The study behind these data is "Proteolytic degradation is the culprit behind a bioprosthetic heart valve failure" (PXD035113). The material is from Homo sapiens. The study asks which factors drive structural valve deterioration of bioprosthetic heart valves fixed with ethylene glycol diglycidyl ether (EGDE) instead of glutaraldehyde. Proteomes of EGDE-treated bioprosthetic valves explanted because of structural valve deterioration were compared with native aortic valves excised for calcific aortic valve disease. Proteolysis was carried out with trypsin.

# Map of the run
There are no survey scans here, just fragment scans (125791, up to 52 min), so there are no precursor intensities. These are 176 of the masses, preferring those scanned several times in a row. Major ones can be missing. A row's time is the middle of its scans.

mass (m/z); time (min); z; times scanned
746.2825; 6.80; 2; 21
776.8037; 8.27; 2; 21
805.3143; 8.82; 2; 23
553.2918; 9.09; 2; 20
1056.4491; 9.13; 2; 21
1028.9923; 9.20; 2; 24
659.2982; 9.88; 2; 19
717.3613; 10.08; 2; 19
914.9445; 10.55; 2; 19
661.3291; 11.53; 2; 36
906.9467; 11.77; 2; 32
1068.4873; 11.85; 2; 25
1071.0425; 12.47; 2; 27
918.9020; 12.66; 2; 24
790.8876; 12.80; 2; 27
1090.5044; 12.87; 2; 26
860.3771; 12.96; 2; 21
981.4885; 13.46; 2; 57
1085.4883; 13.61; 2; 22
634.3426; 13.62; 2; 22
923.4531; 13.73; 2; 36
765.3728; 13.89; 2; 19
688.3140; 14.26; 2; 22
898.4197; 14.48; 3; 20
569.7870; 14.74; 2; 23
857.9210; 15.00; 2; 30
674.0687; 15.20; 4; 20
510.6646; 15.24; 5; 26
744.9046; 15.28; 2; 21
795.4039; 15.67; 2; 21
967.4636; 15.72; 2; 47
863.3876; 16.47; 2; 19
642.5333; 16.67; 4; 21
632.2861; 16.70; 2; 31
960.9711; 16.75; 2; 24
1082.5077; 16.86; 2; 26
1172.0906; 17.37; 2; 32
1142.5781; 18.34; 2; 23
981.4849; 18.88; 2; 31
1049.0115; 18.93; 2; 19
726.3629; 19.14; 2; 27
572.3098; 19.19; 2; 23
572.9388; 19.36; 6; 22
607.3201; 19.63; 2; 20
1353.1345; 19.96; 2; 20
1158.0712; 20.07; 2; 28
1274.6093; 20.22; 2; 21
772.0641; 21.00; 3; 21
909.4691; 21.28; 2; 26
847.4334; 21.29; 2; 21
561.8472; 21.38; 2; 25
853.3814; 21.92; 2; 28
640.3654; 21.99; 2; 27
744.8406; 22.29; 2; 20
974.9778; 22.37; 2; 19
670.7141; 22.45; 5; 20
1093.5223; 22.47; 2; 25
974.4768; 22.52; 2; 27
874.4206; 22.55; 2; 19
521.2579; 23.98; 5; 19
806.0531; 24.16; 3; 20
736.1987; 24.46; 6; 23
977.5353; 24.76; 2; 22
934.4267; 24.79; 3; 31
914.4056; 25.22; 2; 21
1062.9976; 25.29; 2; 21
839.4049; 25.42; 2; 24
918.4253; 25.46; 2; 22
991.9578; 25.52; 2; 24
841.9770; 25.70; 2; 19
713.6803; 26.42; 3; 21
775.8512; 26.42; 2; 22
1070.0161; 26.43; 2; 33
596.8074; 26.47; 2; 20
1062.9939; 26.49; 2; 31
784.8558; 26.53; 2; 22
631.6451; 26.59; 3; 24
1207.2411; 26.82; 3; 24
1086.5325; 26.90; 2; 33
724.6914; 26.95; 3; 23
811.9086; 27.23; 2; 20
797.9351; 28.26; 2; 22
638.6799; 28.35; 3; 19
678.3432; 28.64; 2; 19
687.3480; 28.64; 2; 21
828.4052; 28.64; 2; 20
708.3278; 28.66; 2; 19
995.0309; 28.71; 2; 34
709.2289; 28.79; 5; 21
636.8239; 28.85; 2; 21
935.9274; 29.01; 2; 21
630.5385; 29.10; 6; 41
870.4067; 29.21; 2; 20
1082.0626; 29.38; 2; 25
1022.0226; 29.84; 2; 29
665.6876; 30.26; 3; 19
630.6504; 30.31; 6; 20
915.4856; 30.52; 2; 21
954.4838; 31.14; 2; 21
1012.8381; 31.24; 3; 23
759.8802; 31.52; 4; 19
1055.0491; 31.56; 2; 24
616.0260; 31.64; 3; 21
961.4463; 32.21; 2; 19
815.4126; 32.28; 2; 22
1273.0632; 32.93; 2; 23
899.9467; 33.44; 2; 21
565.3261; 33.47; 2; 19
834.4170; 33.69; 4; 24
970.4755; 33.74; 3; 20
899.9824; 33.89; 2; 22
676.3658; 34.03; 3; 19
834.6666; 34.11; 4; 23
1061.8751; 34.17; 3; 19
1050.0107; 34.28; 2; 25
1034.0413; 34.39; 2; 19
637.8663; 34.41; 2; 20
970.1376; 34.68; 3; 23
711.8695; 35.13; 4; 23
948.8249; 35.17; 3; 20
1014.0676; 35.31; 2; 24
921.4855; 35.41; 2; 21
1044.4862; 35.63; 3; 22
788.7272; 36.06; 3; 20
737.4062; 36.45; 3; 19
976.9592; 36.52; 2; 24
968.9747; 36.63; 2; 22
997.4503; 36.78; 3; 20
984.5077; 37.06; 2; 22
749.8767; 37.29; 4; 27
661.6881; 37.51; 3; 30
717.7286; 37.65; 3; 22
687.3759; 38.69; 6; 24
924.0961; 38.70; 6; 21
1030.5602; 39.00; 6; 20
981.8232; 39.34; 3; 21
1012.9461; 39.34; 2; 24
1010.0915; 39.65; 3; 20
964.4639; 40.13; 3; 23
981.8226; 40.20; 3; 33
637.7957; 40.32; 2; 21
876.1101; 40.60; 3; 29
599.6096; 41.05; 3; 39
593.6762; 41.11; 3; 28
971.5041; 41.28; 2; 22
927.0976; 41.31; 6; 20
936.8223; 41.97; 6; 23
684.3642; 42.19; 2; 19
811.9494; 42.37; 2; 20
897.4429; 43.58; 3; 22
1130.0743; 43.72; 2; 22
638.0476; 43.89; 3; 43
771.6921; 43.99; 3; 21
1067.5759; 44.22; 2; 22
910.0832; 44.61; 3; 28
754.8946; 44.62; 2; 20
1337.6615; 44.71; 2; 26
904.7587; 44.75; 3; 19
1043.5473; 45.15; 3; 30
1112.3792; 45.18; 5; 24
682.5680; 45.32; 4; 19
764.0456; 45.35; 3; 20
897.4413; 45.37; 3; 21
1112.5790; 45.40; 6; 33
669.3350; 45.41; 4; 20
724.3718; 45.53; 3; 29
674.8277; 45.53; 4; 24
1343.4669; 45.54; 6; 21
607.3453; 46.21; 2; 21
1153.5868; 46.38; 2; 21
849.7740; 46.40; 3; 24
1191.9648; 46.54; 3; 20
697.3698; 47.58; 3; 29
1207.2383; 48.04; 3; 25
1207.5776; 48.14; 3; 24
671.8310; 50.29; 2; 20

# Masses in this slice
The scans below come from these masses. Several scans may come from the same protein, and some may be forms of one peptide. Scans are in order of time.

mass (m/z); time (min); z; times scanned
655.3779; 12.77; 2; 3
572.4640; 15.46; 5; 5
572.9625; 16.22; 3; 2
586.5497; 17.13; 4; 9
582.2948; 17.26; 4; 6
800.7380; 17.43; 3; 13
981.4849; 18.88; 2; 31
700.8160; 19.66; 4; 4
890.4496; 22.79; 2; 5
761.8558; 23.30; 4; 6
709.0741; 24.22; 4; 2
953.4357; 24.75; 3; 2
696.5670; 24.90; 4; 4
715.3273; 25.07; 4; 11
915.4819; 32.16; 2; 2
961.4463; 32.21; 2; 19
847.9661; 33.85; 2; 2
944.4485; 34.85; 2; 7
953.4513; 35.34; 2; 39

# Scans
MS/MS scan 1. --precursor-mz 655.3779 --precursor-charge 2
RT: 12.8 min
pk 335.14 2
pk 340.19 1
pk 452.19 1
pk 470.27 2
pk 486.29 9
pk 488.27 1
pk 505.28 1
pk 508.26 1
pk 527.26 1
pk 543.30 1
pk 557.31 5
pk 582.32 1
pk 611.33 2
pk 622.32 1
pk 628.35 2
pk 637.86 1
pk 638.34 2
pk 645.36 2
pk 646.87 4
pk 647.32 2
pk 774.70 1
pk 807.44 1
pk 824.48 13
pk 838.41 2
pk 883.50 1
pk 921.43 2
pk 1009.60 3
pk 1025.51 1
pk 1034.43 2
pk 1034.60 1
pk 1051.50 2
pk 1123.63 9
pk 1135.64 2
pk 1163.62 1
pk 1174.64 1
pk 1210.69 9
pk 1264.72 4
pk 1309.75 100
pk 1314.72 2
Possible peptides:
- VSNK[Carbamidomethyl]GLPAPIEK | 90%
Protein: Immunoglobulin heavy constant gamma 2 (IGHG2, P01859)
Assigned peaks: 340.19 [PIE internal] | 470.27 [NK[Carbamidomethyl]GL internal] | 486.29 [y4+] | 543.30 [b5+] | 582.32 [b11++] | 646.87 [parent-NH3++] | 807.44 [b8-NH3+] | 824.48 [y8+] | 1009.60 [y9+] | 1034.60 [b10+] | 1123.63 [y10+] | 1210.69 [y11+] | 1309.75 [parent+]

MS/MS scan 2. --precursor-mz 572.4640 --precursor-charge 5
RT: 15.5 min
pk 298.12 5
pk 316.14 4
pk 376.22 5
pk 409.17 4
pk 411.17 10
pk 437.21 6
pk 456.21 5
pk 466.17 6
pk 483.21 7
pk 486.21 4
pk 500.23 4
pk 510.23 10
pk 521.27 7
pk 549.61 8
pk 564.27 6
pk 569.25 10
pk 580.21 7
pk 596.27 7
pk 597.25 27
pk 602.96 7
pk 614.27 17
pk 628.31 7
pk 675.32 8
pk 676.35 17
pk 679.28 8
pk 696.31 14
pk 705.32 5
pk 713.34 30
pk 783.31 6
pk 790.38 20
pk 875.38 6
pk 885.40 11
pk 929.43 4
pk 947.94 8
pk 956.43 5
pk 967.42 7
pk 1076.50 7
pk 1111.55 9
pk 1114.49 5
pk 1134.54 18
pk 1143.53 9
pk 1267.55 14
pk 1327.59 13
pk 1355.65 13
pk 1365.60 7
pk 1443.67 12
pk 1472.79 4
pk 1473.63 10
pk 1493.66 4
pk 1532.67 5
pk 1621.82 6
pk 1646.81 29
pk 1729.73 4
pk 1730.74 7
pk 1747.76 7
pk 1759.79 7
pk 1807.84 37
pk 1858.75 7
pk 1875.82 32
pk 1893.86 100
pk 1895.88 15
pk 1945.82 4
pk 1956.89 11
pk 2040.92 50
Possible peptides:
- WQQGNVFSC[Carbamidomethyl]SVMH[Carbamidomethyl]EALHNHYTQK | 15%
- WQQGNVFSC[Carbamidomethyl]SVMHE[Carbamidomethyl]ALHNHYTQK | 10%
- WQQGNVFSC[Carbamidomethyl]SVM[Carbamidomethyl]HEALHNHYTQK | 10%
- WQQGNVFSC[Carbamidomethyl]SVMHEALH[Carbamidomethyl]NHYTQK | 5%
- something unlisted | 60%
These differ only in where the modification sits.
Protein: Immunoglobulin heavy constant gamma 2 (IGHG2, P01859) (or a close relative), if the peptide is right
Assigned peaks (first sequence): 298.12 [b2-NH3+] | 376.22 [y3+] | 500.23 [b4+] | 521.27 [y4-H2O+] | 597.25 [b5-NH3+] | 614.27 [b5+] | 676.35 [y5+] | 696.31 [b6-NH3+] | 713.34 [b6+] | 790.38 [y6+] | 929.43 [b8-H2O+] | 956.43 [y15++] | 1111.55 [y9+] | 1114.49 [y18-NH3++] | 1327.59 [y22-H2O++] | 1646.81 [y13-H2O+] | 1729.73 [b14-H2O+] | 1730.74 [b14-NH3+] | 1747.76 [b14+] | 1893.86 [y15-H2O+]

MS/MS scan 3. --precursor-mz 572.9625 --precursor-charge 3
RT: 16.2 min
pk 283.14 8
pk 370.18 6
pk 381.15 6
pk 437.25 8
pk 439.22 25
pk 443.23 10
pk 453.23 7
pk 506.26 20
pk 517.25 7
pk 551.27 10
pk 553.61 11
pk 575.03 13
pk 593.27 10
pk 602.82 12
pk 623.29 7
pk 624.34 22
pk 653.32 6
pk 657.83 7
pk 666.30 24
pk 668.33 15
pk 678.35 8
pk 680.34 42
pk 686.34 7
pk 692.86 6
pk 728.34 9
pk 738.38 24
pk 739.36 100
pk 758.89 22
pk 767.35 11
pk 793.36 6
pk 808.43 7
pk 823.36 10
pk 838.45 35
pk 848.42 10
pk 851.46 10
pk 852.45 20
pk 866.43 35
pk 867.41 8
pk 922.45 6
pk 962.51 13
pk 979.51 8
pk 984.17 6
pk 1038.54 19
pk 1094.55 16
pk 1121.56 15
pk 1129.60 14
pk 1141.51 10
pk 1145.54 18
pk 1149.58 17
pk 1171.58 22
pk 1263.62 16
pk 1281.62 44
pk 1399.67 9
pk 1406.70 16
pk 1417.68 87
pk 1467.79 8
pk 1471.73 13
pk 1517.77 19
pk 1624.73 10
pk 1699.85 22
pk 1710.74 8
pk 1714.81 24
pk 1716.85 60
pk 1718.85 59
Possible peptides:
- TVVHQDWLNGKEYK | 99%
Protein: Immunoglobulin heavy constant gamma 2 (IGHG2, P01859)
Assigned peaks: 381.15 [HQD internal] | 437.25 [b4+] | 439.22 [y3+] | 506.26 [y12+++] | 624.34 [y5+] | 680.34 [b6+] | 738.38 [y6+] | 758.89 [y12++] | 851.46 [y7+] | 866.43 [b7+] | 979.51 [b8+] | 1263.62 [y10-NH3+] | 1399.67 [y11-H2O+] | 1417.68 [y11+]

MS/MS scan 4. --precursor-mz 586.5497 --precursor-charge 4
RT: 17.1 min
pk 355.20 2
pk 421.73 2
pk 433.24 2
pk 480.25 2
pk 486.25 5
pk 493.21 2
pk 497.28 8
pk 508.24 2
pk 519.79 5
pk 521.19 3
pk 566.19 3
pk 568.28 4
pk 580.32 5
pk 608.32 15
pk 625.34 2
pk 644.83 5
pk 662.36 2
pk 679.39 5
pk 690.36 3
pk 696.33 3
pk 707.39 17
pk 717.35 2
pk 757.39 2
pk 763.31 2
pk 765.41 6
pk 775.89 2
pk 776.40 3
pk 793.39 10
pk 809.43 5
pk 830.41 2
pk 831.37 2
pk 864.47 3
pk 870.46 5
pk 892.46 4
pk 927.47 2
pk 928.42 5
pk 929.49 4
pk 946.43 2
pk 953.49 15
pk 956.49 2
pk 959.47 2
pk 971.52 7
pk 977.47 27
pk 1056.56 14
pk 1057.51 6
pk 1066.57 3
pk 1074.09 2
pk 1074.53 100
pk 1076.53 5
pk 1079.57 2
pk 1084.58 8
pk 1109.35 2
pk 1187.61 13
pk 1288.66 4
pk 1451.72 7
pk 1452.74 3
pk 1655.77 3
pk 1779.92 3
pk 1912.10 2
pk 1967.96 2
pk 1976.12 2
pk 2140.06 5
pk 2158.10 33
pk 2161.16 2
Possible peptides:
- GQPREPQVYTLPPSREEMTK | 99%
Protein: Immunoglobulin heavy constant gamma 2 (IGHG2, P01859) (or a close relative)
Assigned peaks: 508.24 [y4+] | 568.28 [b5+] | 608.32 [PREPQ internal] | 644.83 [y11++] | 696.33 [PPSREE internal] | 707.39 [PREPQV internal] | 717.35 [y12-H2O++] | 775.89 [b14++] | 793.39 [b7+] | 864.47 [a8+] | 892.46 [b8+] | 959.47 [y8-H2O+] | 977.47 [y8+] | 1057.51 [y9-NH3+] | 1074.53 [y9+] | 1187.61 [y10+] | 1288.66 [y11+] | 1451.72 [y12+] | 2140.06 [y18-H2O+] | 2158.10 [y18+]

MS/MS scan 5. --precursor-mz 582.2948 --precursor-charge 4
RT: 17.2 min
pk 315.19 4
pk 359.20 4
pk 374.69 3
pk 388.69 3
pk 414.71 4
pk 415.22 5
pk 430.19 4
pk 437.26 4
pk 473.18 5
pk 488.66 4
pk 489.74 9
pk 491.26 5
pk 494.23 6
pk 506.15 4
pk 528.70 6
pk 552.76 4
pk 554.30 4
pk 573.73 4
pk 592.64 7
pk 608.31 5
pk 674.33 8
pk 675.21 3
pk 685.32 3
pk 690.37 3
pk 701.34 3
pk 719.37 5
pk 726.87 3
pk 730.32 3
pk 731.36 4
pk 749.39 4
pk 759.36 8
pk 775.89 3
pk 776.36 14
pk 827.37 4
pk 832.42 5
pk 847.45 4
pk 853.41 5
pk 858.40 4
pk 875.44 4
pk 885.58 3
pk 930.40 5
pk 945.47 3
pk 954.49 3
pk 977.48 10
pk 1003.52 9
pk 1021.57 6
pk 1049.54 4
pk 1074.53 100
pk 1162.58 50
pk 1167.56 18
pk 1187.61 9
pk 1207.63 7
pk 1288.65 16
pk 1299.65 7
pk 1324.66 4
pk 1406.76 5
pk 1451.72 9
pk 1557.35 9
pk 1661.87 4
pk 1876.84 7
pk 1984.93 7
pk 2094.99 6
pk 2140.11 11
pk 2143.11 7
Possible peptides:
- GQ[Ammonia-loss]PREPQVYTLPPSREEMTK | 20%
- GQPREPQ[Ammonia-loss]VYTLPPSREEMTK | 20%
- something unlisted | 60%
These differ only in where the modification sits.
Protein: Immunoglobulin heavy constant gamma 2 (IGHG2, P01859) (or a close relative), if the peptide is right
Assigned peaks (first sequence): 388.69 [b7++] | 494.23 [Q[Ammonia-loss]PRE internal] | 592.64 [y15+++] | 608.31 [PREPQ internal] | 730.32 [PSREEM internal] | 759.36 [b7-NH3+] | 775.89 [y13++] | 776.36 [b7+] | 858.40 [b8-NH3+] | 875.44 [b8+] | 977.48 [y8+] | 1074.53 [y9+] | 1187.61 [y10+] | 1288.65 [y11+] | 1451.72 [y12+] | 2140.11 [y18-H2O+]

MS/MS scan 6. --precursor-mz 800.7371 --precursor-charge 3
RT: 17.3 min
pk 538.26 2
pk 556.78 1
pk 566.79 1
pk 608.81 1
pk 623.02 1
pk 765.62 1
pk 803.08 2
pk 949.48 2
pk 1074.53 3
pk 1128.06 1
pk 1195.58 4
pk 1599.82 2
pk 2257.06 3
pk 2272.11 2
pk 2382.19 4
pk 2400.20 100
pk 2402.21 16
Possible peptides:
- [Carbamidomethyl]-GQPREPQVYTLPPSREEMTK | 25%
- GQPRE[Carbamidomethyl]PQVYTLPPSREEMTK | 5%
- something unlisted | 70%
These differ only in where the modification sits.
Protein: Immunoglobulin heavy constant gamma 2 (IGHG2, P01859) (or a close relative), if the peptide is right
Assigned peaks (first sequence): 556.78 [b9++] | 949.48 [b8+] | 1074.53 [y9+] | 1195.58 [b10-H2O+] | 2400.20 [parent+]

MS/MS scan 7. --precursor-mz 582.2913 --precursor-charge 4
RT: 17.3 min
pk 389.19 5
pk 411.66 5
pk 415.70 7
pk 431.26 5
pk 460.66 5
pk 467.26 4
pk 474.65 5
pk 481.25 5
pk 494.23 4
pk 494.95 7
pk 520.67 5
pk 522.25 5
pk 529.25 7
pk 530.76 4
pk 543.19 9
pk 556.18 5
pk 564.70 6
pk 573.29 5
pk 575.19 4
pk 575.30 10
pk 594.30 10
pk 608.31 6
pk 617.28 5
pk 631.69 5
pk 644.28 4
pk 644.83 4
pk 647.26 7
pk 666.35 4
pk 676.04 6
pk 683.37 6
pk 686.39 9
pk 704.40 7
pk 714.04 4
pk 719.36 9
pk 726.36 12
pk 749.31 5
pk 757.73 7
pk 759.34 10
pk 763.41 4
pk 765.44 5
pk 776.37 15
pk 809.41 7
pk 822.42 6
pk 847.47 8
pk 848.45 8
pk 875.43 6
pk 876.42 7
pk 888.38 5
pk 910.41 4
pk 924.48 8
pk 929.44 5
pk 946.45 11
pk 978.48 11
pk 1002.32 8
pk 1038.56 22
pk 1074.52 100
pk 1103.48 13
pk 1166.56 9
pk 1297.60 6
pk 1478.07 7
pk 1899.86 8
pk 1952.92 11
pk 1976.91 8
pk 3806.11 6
Possible peptides:
- GQ[Ammonia-loss]PREPQVYTLPPSREEMTK | 20%
- GQPREPQ[Ammonia-loss]VYTLPPSREEMTK | 20%
- something unlisted | 60%
These differ only in where the modification sits.
Protein: Immunoglobulin heavy constant gamma 2 (IGHG2, P01859) (or a close relative), if the peptide is right
Assigned peaks (first sequence): 529.25 [y9-NH3++] | 594.30 [y10++] | 608.31 [PREPQ internal] | 644.83 [y11++] | 726.36 [y12++] | 759.34 [b7-NH3+] | 776.37 [b7+] | 875.43 [b8+] | 1074.52 [y9+]

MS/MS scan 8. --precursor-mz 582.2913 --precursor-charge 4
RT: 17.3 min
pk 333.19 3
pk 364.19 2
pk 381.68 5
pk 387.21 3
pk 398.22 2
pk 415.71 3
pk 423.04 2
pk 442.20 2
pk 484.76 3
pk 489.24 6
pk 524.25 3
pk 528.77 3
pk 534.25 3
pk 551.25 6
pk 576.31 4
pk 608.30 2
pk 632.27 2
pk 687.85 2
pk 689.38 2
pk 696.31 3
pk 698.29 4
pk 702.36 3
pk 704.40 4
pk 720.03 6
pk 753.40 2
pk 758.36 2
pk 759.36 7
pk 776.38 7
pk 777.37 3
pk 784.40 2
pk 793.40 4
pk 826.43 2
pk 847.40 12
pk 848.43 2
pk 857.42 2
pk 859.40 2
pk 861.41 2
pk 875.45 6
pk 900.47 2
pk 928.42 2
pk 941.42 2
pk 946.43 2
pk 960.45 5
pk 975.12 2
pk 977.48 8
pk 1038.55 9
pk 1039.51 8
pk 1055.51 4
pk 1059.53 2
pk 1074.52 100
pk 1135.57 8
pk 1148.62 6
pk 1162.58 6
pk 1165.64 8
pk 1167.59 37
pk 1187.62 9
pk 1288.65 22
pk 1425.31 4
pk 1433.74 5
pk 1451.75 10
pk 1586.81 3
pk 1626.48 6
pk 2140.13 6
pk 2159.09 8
Possible peptides:
- GQ[Ammonia-loss]PREPQVYTLPPSREEMTK | 20%
- GQPREPQ[Ammonia-loss]VYTLPPSREEMTK | 20%
- something unlisted | 60%
These differ only in where the modification sits.
Protein: Immunoglobulin heavy constant gamma 2 (IGHG2, P01859) (or a close relative), if the peptide is right
Assigned peaks (first sequence): 364.19 [VYT internal] | 489.24 [y8++] | 528.77 [y9-H2O++] | 551.25 [b5+] | 720.03 [y18+++] | 758.36 [b7-H2O+] | 759.36 [b7-NH3+] | 776.38 [b7+] | 793.40 [y6+] | 857.42 [b8-H2O+] | 875.45 [b8+] | 960.45 [y8-NH3+] | 977.48 [y8+] | 1074.52 [y9+] | 1187.62 [y10+] | 1288.65 [y11+] | 1433.74 [y12-H2O+] | 1451.75 [y12+] | 2140.13 [y18-H2O+]

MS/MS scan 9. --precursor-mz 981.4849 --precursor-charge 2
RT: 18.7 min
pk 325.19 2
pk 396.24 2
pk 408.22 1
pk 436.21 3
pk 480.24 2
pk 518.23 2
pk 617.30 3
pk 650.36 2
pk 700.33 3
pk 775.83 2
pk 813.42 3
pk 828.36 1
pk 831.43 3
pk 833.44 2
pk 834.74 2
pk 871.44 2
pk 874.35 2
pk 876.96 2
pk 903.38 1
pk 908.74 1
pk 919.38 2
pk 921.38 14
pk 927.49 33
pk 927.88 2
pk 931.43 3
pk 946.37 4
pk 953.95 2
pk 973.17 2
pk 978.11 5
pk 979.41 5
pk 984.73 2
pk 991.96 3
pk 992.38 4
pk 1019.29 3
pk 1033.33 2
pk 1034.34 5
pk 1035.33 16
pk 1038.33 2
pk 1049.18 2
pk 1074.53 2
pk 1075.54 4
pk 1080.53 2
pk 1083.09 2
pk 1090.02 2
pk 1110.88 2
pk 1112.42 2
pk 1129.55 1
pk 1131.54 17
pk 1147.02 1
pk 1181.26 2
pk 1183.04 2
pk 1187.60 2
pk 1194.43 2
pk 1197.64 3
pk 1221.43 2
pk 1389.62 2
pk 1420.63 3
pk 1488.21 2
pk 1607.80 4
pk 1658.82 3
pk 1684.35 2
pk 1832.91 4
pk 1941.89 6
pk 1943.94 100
Possible peptides:
- EPQVYTLPPSRE[Carbamidomethyl]EMTK | 10%
- EPQVYTLPPSREE[Carbamidomethyl]MTK | 10%
- EPQVYTLPPSREEM[Carbamidomethyl]TK | 10%
- something unlisted | 70%
These differ only in where the modification sits.
Protein: Immunoglobulin heavy constant gamma 2 (IGHG2, P01859) (or a close relative), if the peptide is right
Assigned peaks (first sequence): 617.30 [b5+] | 700.33 [b6-H2O+] | 813.42 [b7-H2O+] | 831.43 [b7+] | 1131.54 [y9+] | 1607.80 [y13+] | 1832.91 [y15+]

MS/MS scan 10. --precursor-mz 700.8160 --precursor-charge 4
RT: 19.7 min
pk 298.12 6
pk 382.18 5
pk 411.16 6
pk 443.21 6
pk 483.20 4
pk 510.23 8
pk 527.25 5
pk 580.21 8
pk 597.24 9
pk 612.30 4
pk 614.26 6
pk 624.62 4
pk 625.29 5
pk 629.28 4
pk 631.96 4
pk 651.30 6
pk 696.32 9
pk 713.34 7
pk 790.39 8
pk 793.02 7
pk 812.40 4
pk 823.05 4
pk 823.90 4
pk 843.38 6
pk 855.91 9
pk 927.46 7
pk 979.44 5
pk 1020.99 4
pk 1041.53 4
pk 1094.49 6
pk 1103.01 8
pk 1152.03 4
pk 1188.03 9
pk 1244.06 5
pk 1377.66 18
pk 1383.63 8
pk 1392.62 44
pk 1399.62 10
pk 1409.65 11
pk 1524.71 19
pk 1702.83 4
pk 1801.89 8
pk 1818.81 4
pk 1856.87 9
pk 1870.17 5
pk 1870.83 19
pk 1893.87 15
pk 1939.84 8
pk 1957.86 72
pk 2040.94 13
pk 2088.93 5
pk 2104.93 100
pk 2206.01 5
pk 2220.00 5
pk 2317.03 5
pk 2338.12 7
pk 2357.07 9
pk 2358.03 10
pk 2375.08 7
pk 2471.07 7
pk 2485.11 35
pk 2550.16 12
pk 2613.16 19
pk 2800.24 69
Possible peptides:
- WQQGN[Ammonia-loss]VFSC[Carbamidomethyl]SVM[Oxidation]HEALHNHYTQK | 40%
- WQ[Ammonia-loss]QGNVFSC[Carbamidomethyl]SVM[Oxidation]HEALHNHYTQK | 15%
- WQQ[Ammonia-loss]GNVFSC[Carbamidomethyl]SVM[Oxidation]HEALHNHYTQK | 10%
- something unlisted | 35%
These differ only in where the modification sits.
Protein: Immunoglobulin heavy constant gamma 2 (IGHG2, P01859) (or a close relative), if the peptide is right
Assigned peaks (first sequence): 298.12 [b2-NH3+] | 443.21 [b3+] | 483.20 [b4-NH3+] | 580.21 [b5-NH3+] | 597.24 [b5+] | 612.30 [y10-NH3++] | 696.32 [b6+] | 790.39 [y6+] | 812.40 [y13++] | 843.38 [b7+] | 855.91 [y14++] | 927.46 [y7+] | 979.44 [y16++] | 1377.66 [y11+] | 1524.71 [y12+] | 1870.83 [y15+] | 1893.87 [y16-CH4SO+] | 1939.84 [y16-H2O+] | 1957.86 [y16+] | 2040.94 [y17-CH4SO+] | 2104.93 [y17+] | 2358.03 [y20+] | 2550.16 [y22-CH4SO+] | 2800.24 [parent+]

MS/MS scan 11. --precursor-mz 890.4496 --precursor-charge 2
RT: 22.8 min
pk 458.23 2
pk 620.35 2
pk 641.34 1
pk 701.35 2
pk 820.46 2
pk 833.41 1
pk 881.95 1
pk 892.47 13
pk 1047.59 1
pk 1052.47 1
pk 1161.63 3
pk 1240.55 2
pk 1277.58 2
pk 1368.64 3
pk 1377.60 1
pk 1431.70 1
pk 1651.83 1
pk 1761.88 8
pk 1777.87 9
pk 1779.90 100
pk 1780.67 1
Possible peptides:
- EEMTKNQVSLTC[Carbamidomethyl]LVK | 90%
Protein: Immunoglobulin heavy constant gamma 2 (IGHG2, P01859) (or a close relative)
Assigned peaks: 620.35 [y5+] | 820.46 [y7+] | 881.95 [parent-NH3++] | 1047.59 [y9+] | 1161.63 [y10+] | 1779.90 [parent+]

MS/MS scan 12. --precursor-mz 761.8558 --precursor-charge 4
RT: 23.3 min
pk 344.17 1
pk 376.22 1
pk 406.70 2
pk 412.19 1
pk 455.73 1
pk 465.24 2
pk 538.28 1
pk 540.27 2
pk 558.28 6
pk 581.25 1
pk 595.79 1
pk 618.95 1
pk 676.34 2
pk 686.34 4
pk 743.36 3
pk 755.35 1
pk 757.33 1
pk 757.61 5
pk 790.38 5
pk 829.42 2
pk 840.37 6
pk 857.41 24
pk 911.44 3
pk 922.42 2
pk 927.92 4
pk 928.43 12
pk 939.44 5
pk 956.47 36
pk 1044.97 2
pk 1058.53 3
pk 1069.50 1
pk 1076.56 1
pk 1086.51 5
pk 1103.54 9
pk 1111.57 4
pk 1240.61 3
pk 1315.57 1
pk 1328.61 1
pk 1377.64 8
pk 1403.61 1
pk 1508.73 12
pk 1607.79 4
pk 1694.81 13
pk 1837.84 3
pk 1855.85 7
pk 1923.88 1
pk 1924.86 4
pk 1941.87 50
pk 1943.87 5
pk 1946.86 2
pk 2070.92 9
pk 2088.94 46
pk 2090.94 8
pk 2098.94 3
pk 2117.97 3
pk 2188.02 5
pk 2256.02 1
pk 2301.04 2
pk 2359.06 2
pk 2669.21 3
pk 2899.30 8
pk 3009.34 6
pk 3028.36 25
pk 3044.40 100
Possible peptides:
- SRWQQGNVFSC[Carbamidomethyl]SVMHEALHNHYTQK | 99%
Protein: Immunoglobulin heavy constant gamma 2 (IGHG2, P01859) (or a close relative)
Assigned peaks: 376.22 [y3+] | 540.27 [b4-H2O+] | 558.28 [b4+] | 595.79 [b10++] | 618.95 [y15+++] | 676.34 [y5+] | 686.34 [b5+] | 743.36 [b6+] | 757.61 [parent-NH3++++] | 790.38 [y6+] | 840.37 [b7-NH3+] | 857.41 [b7+] | 927.92 [y15++] | 939.44 [b8-NH3+] | 956.47 [b8+] | 1044.97 [y17++] | 1086.51 [b9-NH3+] | 1103.54 [b9+] | 1111.57 [y9+] | 1240.61 [y10+] | 1377.64 [y11+] | 1508.73 [y12+] | 1607.79 [y13+] | 1694.81 [y14+] | 1837.84 [y15-NH3+] | 1923.88 [y16-H2O+] | 1924.86 [y16-NH3+] | 1941.87 [y16+] | 2070.92 [y17-H2O+] | 2088.94 [y17+] | 2117.97 [b18+] | 2188.02 [y18+] | 2359.06 [y20+] | 2669.21 [b22+] | 3044.40 [parent+]

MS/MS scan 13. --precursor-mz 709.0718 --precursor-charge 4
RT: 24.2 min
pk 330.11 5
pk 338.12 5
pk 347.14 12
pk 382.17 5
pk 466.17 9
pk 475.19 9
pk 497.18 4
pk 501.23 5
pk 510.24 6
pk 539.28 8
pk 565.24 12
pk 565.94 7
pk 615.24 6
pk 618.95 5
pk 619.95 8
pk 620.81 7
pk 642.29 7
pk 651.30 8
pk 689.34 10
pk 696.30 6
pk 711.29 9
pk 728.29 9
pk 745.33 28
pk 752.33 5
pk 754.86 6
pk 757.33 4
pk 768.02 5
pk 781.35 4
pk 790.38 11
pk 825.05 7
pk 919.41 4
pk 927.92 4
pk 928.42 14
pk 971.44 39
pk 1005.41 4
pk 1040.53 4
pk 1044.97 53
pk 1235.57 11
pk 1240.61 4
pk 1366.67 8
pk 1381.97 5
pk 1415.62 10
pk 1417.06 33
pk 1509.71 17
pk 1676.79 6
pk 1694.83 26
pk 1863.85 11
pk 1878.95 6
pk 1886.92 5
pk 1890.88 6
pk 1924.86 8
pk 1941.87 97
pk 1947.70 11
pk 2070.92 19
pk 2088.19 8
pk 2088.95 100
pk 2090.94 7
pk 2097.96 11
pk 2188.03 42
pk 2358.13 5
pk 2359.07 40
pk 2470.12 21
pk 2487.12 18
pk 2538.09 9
Relative to scan 12, the neutral mass is about 211.14 Da lighter. Recurring here: scan 12's y14+, y15++, y15+++, y16+, y17+, y17++, y18+ and y20+. Moved by the same mass: scan 12's b4+ to 347.14 (b2+ here), b5+ to 475.19 (b3+ here), b8+ to 745.33 (b6+ here).
Possible peptides:
- W[Dioxidation]QQGNVFSC[Carbamidomethyl]SVMHEALHNHYTQK | 90%
Protein: Immunoglobulin heavy constant gamma 2 (IGHG2, P01859) (or a close relative)
Assigned peaks: 330.11 [b2-NH3+] | 347.14 [b2+] | 475.19 [b3+] | 539.28 [y4+] | 618.95 [y15+++] | 620.81 [y10++] | 689.34 [y11++] | 728.29 [b6-NH3+] | 745.33 [b6+] | 754.86 [y12++] | 768.02 [y19+++] | 790.38 [y6+] | 919.41 [y15-NH3++] | 927.92 [y15++] | 971.44 [y16++] | 1040.53 [y8+] | 1044.97 [y17++] | 1235.57 [y21-NH3++] | 1240.61 [y10+] | 1676.79 [y14-H2O+] | 1694.83 [y14+] | 1924.86 [y16-NH3+] | 1941.87 [y16+] | 2070.92 [y17-H2O+] | 2088.95 [y17+] | 2188.03 [y18+] | 2359.07 [y20+] | 2470.12 [y21-NH3+] | 2487.12 [y21+]

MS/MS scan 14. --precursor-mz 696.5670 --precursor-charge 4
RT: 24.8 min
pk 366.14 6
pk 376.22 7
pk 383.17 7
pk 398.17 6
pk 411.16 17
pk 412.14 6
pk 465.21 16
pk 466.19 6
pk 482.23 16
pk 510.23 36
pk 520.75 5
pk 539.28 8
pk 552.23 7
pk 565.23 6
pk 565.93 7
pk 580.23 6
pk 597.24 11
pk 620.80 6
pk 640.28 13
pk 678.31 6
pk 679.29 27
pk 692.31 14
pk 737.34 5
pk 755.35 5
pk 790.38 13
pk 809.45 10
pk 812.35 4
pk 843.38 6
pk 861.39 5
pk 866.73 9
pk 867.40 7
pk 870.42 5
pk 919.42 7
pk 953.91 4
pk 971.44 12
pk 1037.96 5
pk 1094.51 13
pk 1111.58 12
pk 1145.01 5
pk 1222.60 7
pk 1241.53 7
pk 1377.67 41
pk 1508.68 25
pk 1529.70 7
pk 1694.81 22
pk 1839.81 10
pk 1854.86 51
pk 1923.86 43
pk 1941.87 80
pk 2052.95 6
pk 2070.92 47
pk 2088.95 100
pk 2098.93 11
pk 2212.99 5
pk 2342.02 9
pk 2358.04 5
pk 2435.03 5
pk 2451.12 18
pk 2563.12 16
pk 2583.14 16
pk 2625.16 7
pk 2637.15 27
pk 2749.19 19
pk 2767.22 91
Possible peptides: unassigned

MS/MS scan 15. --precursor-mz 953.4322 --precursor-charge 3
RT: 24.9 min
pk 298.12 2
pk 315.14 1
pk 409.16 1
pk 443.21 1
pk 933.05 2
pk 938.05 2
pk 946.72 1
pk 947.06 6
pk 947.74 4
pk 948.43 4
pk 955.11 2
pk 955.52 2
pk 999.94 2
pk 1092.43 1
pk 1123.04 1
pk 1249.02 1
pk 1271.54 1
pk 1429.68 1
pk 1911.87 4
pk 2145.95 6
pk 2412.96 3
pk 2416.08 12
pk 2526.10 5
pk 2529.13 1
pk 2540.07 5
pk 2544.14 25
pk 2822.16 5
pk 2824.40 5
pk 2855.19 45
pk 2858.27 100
Possible peptides:
- WQQGNVFSC[Carbamidomethyl]SVMHEALH[Carbamidomethyl]NHYTQK | 10%
- WQQGNVFSC[Carbamidomethyl]SVMHEALHNH[Carbamidomethyl]YTQK | 10%
- WQQGNVFSC[Carbamidomethyl]SVMH[Carbamidomethyl]EALHNHYTQK | 10%
- WQQGNVFSC[Carbamidomethyl]SVMHE[Carbamidomethyl]ALHNHYTQK | 5%
- something unlisted | 65%
These differ only in where the modification sits.
Protein: Immunoglobulin heavy constant gamma 2 (IGHG2, P01859) (or a close relative), if the peptide is right
Assigned peaks (first sequence): 298.12 [b2-NH3+] | 315.14 [b2+] | 443.21 [b3+] | 999.94 [y16++] | 1911.87 [y15+] | 2145.95 [y17+] | 2416.08 [y20+] | 2526.10 [y21-H2O+] | 2544.14 [y21+] | 2858.27 [parent+]

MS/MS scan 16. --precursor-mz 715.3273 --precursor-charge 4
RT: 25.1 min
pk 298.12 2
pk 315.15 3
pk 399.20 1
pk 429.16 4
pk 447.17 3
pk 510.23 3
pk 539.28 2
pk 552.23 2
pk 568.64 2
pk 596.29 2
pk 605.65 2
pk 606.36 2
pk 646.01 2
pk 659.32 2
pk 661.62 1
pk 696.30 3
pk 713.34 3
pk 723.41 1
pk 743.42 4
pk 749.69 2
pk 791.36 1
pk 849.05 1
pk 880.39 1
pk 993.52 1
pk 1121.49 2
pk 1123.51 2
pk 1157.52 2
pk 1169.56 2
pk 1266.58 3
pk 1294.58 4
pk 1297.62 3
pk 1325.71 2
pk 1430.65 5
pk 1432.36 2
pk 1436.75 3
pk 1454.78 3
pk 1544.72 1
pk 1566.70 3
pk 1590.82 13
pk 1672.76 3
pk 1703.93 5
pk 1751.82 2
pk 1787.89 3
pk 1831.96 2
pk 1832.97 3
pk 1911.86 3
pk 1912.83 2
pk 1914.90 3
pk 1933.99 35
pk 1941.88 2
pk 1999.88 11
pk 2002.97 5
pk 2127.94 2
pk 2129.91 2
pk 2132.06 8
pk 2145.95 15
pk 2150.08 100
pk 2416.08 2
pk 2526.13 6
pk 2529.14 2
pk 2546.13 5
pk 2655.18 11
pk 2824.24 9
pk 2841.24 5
Possible peptides:
- WQQGNVFSC[Carbamidomethyl]SVMHEALH[Carbamidomethyl]NHYTQK | 15%
- WQQGNVFSC[Carbamidomethyl]SVMHEALHNH[Carbamidomethyl]YTQK | 15%
- WQQGNVFSC[Carbamidomethyl]SVMHE[Carbamidomethyl]ALHNHYTQK | 10%
- something unlisted | 60%
These differ only in where the modification sits.
Protein: Immunoglobulin heavy constant gamma 2 (IGHG2, P01859) (or a close relative), if the peptide is right
Assigned peaks (first sequence): 298.12 [b2-NH3+] | 315.15 [b2+] | 539.28 [y4+] | 659.32 [y5-NH3+] | 696.30 [b6-NH3+] | 713.34 [b6+] | 1297.62 [y10+] | 1751.82 [y14+] | 1911.86 [y15+] | 2127.94 [y17-H2O+] | 2145.95 [y17+] | 2416.08 [y20+] | 2526.13 [y21-H2O+] | 2655.18 [y22-NH3+]

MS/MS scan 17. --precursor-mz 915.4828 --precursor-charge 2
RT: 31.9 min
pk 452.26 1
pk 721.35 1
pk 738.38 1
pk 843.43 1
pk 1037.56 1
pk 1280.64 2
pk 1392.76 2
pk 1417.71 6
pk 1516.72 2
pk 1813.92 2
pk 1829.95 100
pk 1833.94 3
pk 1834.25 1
Possible peptides:
- LTVVHQDWLNGKEYK | 90%
Protein: Immunoglobulin heavy constant gamma 2 (IGHG2, P01859)
Assigned peaks: 721.35 [y6-NH3+] | 738.38 [y6+] | 1037.56 [y8+] | 1280.64 [y10+] | 1417.71 [y11+] | 1829.95 [parent+]

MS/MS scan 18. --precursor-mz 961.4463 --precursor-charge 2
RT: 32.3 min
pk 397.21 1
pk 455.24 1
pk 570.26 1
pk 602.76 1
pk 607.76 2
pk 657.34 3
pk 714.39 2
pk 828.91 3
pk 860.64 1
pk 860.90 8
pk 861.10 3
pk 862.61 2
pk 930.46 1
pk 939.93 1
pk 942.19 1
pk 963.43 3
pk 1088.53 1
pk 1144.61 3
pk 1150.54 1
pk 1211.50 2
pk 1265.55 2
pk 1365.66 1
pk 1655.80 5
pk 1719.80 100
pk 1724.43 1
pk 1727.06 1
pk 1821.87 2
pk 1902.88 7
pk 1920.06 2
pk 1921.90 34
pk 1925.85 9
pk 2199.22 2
Possible peptides:
- TTPPM[Oxidation]LDSDGSFFLYSK | 90%
Protein: Immunoglobulin heavy constant gamma 2 (IGHG2, P01859) (or a close relative)
Assigned peaks: 397.21 [b4+] | 570.26 [PPM[Oxidation]LD internal] | 930.46 [y8-H2O+] | 1150.54 [y10+] | 1265.55 [b12+] | 1655.80 [y15-CH4SO+] | 1719.80 [y15+] | 1921.90 [parent+]

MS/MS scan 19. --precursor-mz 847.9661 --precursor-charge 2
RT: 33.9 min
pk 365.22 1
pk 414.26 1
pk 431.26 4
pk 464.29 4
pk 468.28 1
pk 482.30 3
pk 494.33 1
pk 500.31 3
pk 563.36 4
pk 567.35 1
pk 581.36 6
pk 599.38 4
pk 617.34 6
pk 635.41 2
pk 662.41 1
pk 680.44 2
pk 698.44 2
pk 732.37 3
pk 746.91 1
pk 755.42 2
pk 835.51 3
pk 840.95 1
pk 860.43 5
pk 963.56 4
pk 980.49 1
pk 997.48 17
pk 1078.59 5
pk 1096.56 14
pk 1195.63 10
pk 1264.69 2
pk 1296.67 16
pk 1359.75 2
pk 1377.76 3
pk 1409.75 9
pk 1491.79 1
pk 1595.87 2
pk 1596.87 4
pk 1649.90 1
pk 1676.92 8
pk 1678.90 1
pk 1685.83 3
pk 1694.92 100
Possible peptides:
- VSVLTVVHQDWLNGK | 99%
Protein: Immunoglobulin heavy constant gamma 2 (IGHG2, P01859)
Assigned peaks: 431.26 [y4+] | 482.30 [b5-H2O+] | 500.31 [b5+] | 581.36 [b6-H2O+] | 599.38 [b6+] | 617.34 [y5+] | 680.44 [b7-H2O+] | 698.44 [b7+] | 732.37 [y6+] | 835.51 [b8+] | 860.43 [y7+] | 963.56 [b9+] | 997.48 [y8+] | 1078.59 [b10+] | 1096.56 [y9+] | 1195.63 [y10+] | 1264.69 [b11+] | 1296.67 [y11+] | 1359.75 [b12-H2O+] | 1377.76 [b12+] | 1409.75 [y12+] | 1491.79 [b13+] | 1595.87 [y14+] | 1596.87 [y14+ M+1] | 1694.92 [parent+]

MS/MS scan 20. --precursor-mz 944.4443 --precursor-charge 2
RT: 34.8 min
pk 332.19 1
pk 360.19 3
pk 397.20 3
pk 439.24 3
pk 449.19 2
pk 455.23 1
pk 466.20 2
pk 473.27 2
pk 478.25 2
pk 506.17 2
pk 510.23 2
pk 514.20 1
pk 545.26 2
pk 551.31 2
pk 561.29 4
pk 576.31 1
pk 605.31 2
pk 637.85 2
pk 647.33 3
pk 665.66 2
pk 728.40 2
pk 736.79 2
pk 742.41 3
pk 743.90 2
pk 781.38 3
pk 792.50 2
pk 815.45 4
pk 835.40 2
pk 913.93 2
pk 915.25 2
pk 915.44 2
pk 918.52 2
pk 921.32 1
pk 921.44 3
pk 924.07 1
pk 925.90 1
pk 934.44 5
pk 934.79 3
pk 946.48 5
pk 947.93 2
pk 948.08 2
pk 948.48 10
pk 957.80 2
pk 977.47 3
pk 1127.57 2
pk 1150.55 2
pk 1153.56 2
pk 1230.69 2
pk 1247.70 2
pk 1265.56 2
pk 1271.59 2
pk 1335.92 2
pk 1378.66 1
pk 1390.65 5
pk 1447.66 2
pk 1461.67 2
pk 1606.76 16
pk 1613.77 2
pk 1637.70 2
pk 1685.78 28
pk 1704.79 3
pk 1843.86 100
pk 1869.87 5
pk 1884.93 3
Possible peptides:
- T[Dehydrated]TPPMLDSDGSFFLYSK | 15%
- TT[Dehydrated]PPMLDSDGSFFLYSK | 15%
- something unlisted | 70%
These differ only in where the modification sits.
Protein: Immunoglobulin heavy constant gamma 2 (IGHG2, P01859) (or a close relative), if the peptide is right
Assigned peaks (first sequence): 397.20 [y3+] | 439.24 [PPML internal] | 510.23 [b5+] | 605.31 [b6-H2O+] | 948.48 [y8+] | 1150.55 [y10+] | 1265.56 [y11+] | 1378.66 [y12+] | 1606.76 [y14+] | 1685.78 [y15-H2O+]

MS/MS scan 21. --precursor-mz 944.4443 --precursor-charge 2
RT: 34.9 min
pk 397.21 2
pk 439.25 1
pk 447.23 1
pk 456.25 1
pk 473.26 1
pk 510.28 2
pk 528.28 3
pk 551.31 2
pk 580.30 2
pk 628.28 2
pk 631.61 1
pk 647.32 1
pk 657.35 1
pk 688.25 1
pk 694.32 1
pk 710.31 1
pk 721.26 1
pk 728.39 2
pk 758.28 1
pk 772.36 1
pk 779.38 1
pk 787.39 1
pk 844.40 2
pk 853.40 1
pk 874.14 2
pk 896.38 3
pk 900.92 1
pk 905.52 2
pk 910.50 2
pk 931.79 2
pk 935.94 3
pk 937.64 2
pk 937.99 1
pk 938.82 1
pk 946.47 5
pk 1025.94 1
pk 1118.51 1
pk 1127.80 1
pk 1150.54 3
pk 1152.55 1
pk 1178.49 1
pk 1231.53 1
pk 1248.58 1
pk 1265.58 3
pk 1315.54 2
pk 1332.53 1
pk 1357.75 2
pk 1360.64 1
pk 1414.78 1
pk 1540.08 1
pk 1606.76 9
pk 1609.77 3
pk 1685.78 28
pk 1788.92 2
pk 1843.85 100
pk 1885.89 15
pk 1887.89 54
Possible peptides: unknown

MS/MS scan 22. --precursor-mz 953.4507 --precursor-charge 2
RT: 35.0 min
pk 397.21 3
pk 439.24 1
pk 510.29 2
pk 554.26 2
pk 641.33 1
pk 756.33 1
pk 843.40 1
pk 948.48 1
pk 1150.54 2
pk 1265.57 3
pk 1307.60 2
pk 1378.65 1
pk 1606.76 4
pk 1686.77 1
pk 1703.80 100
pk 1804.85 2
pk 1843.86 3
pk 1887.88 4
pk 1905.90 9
Compared with scan 18, this peptide measures about 15.99 Da lighter. Shared peaks include scan 18's b4+ and y10+. Shifted by that mass: scan 18's y15+ to 1703.80.
Possible peptides:
- TTPPMLDSDGSFFLYSK | 99%
Protein: Immunoglobulin heavy constant gamma 2 (IGHG2, P01859) (or a close relative)
Assigned peaks: 397.21 [b4+] | 439.24 [PPML internal] | 510.29 [y4+] | 554.26 [PPMLD internal] | 641.33 [b6+] | 843.40 [b8+] | 948.48 [y8+] | 1150.54 [y10+] | 1265.57 [y11+] | 1378.65 [y12+] | 1606.76 [y14+] | 1686.77 [y15-NH3+] | 1703.80 [y15+] | 1804.85 [y16+] | 1905.90 [parent+]

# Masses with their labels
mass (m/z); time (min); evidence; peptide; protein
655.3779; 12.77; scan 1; VSNK[Carbamidomethyl]GLPAPIEK; IGHG2
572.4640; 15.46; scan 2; WQQGNVFSC[Carbamidomethyl]SVMH[Carbamidomethyl]EALHNHYTQK (only a guess); IGHG2 (or a close relative), if the peptide is right
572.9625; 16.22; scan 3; TVVHQDWLNGKEYK; IGHG2
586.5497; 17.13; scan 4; GQPREPQVYTLPPSREEMTK; IGHG2 (or a close relative)
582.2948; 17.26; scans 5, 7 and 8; GQ[Ammonia-loss]PREPQVYTLPPSREEMTK (only a guess); IGHG2 (or a close relative), if the peptide is right
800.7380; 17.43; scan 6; [Carbamidomethyl]-GQPREPQVYTLPPSREEMTK (only a guess); IGHG2 (or a close relative), if the peptide is right
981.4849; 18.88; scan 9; EPQVYTLPPSRE[Carbamidomethyl]EMTK (only a guess); IGHG2 (or a close relative), if the peptide is right
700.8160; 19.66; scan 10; WQQGN[Ammonia-loss]VFSC[Carbamidomethyl]SVM[Oxidation]HEALHNHYTQK (only a guess); IGHG2 (or a close relative), if the peptide is right
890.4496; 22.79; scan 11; EEMTKNQVSLTC[Carbamidomethyl]LVK; IGHG2 (or a close relative)
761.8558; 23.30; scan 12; SRWQQGNVFSC[Carbamidomethyl]SVMHEALHNHYTQK; IGHG2 (or a close relative)
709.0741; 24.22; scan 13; W[Dioxidation]QQGNVFSC[Carbamidomethyl]SVMHEALHNHYTQK; IGHG2 (or a close relative)
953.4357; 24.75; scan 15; WQQGNVFSC[Carbamidomethyl]SVMHEALH[Carbamidomethyl]NHYTQK (only a guess); IGHG2 (or a close relative), if the peptide is right
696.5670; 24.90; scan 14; unknown; -
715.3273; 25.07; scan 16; WQQGNVFSC[Carbamidomethyl]SVMHEALH[Carbamidomethyl]NHYTQK (only a guess); IGHG2 (or a close relative), if the peptide is right
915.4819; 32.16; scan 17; LTVVHQDWLNGKEYK; IGHG2
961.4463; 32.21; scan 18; TTPPM[Oxidation]LDSDGSFFLYSK; IGHG2 (or a close relative)
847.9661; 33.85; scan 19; VSVLTVVHQDWLNGK; IGHG2
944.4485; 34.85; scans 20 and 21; T[Dehydrated]TPPMLDSDGSFFLYSK (only a guess); IGHG2 (or a close relative), if the peptide is right
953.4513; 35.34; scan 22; TTPPMLDSDGSFFLYSK; IGHG2 (or a close relative)

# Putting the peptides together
- Scans 1, 3, 4, 11, 12, 13, 17, 18, 19 and 22: 9 peptides of Immunoglobulin heavy constant gamma 2 (IGHG2, P01859). These scans cover residues 182-199, 202-213, 220-249, 272-288 and 294-318 of its 395 residues. 5 of the peptides could also come from a close relative. Scans 2, 5, 6, 7, 8, 9, 10, 15, 16 and 20 may belong here too.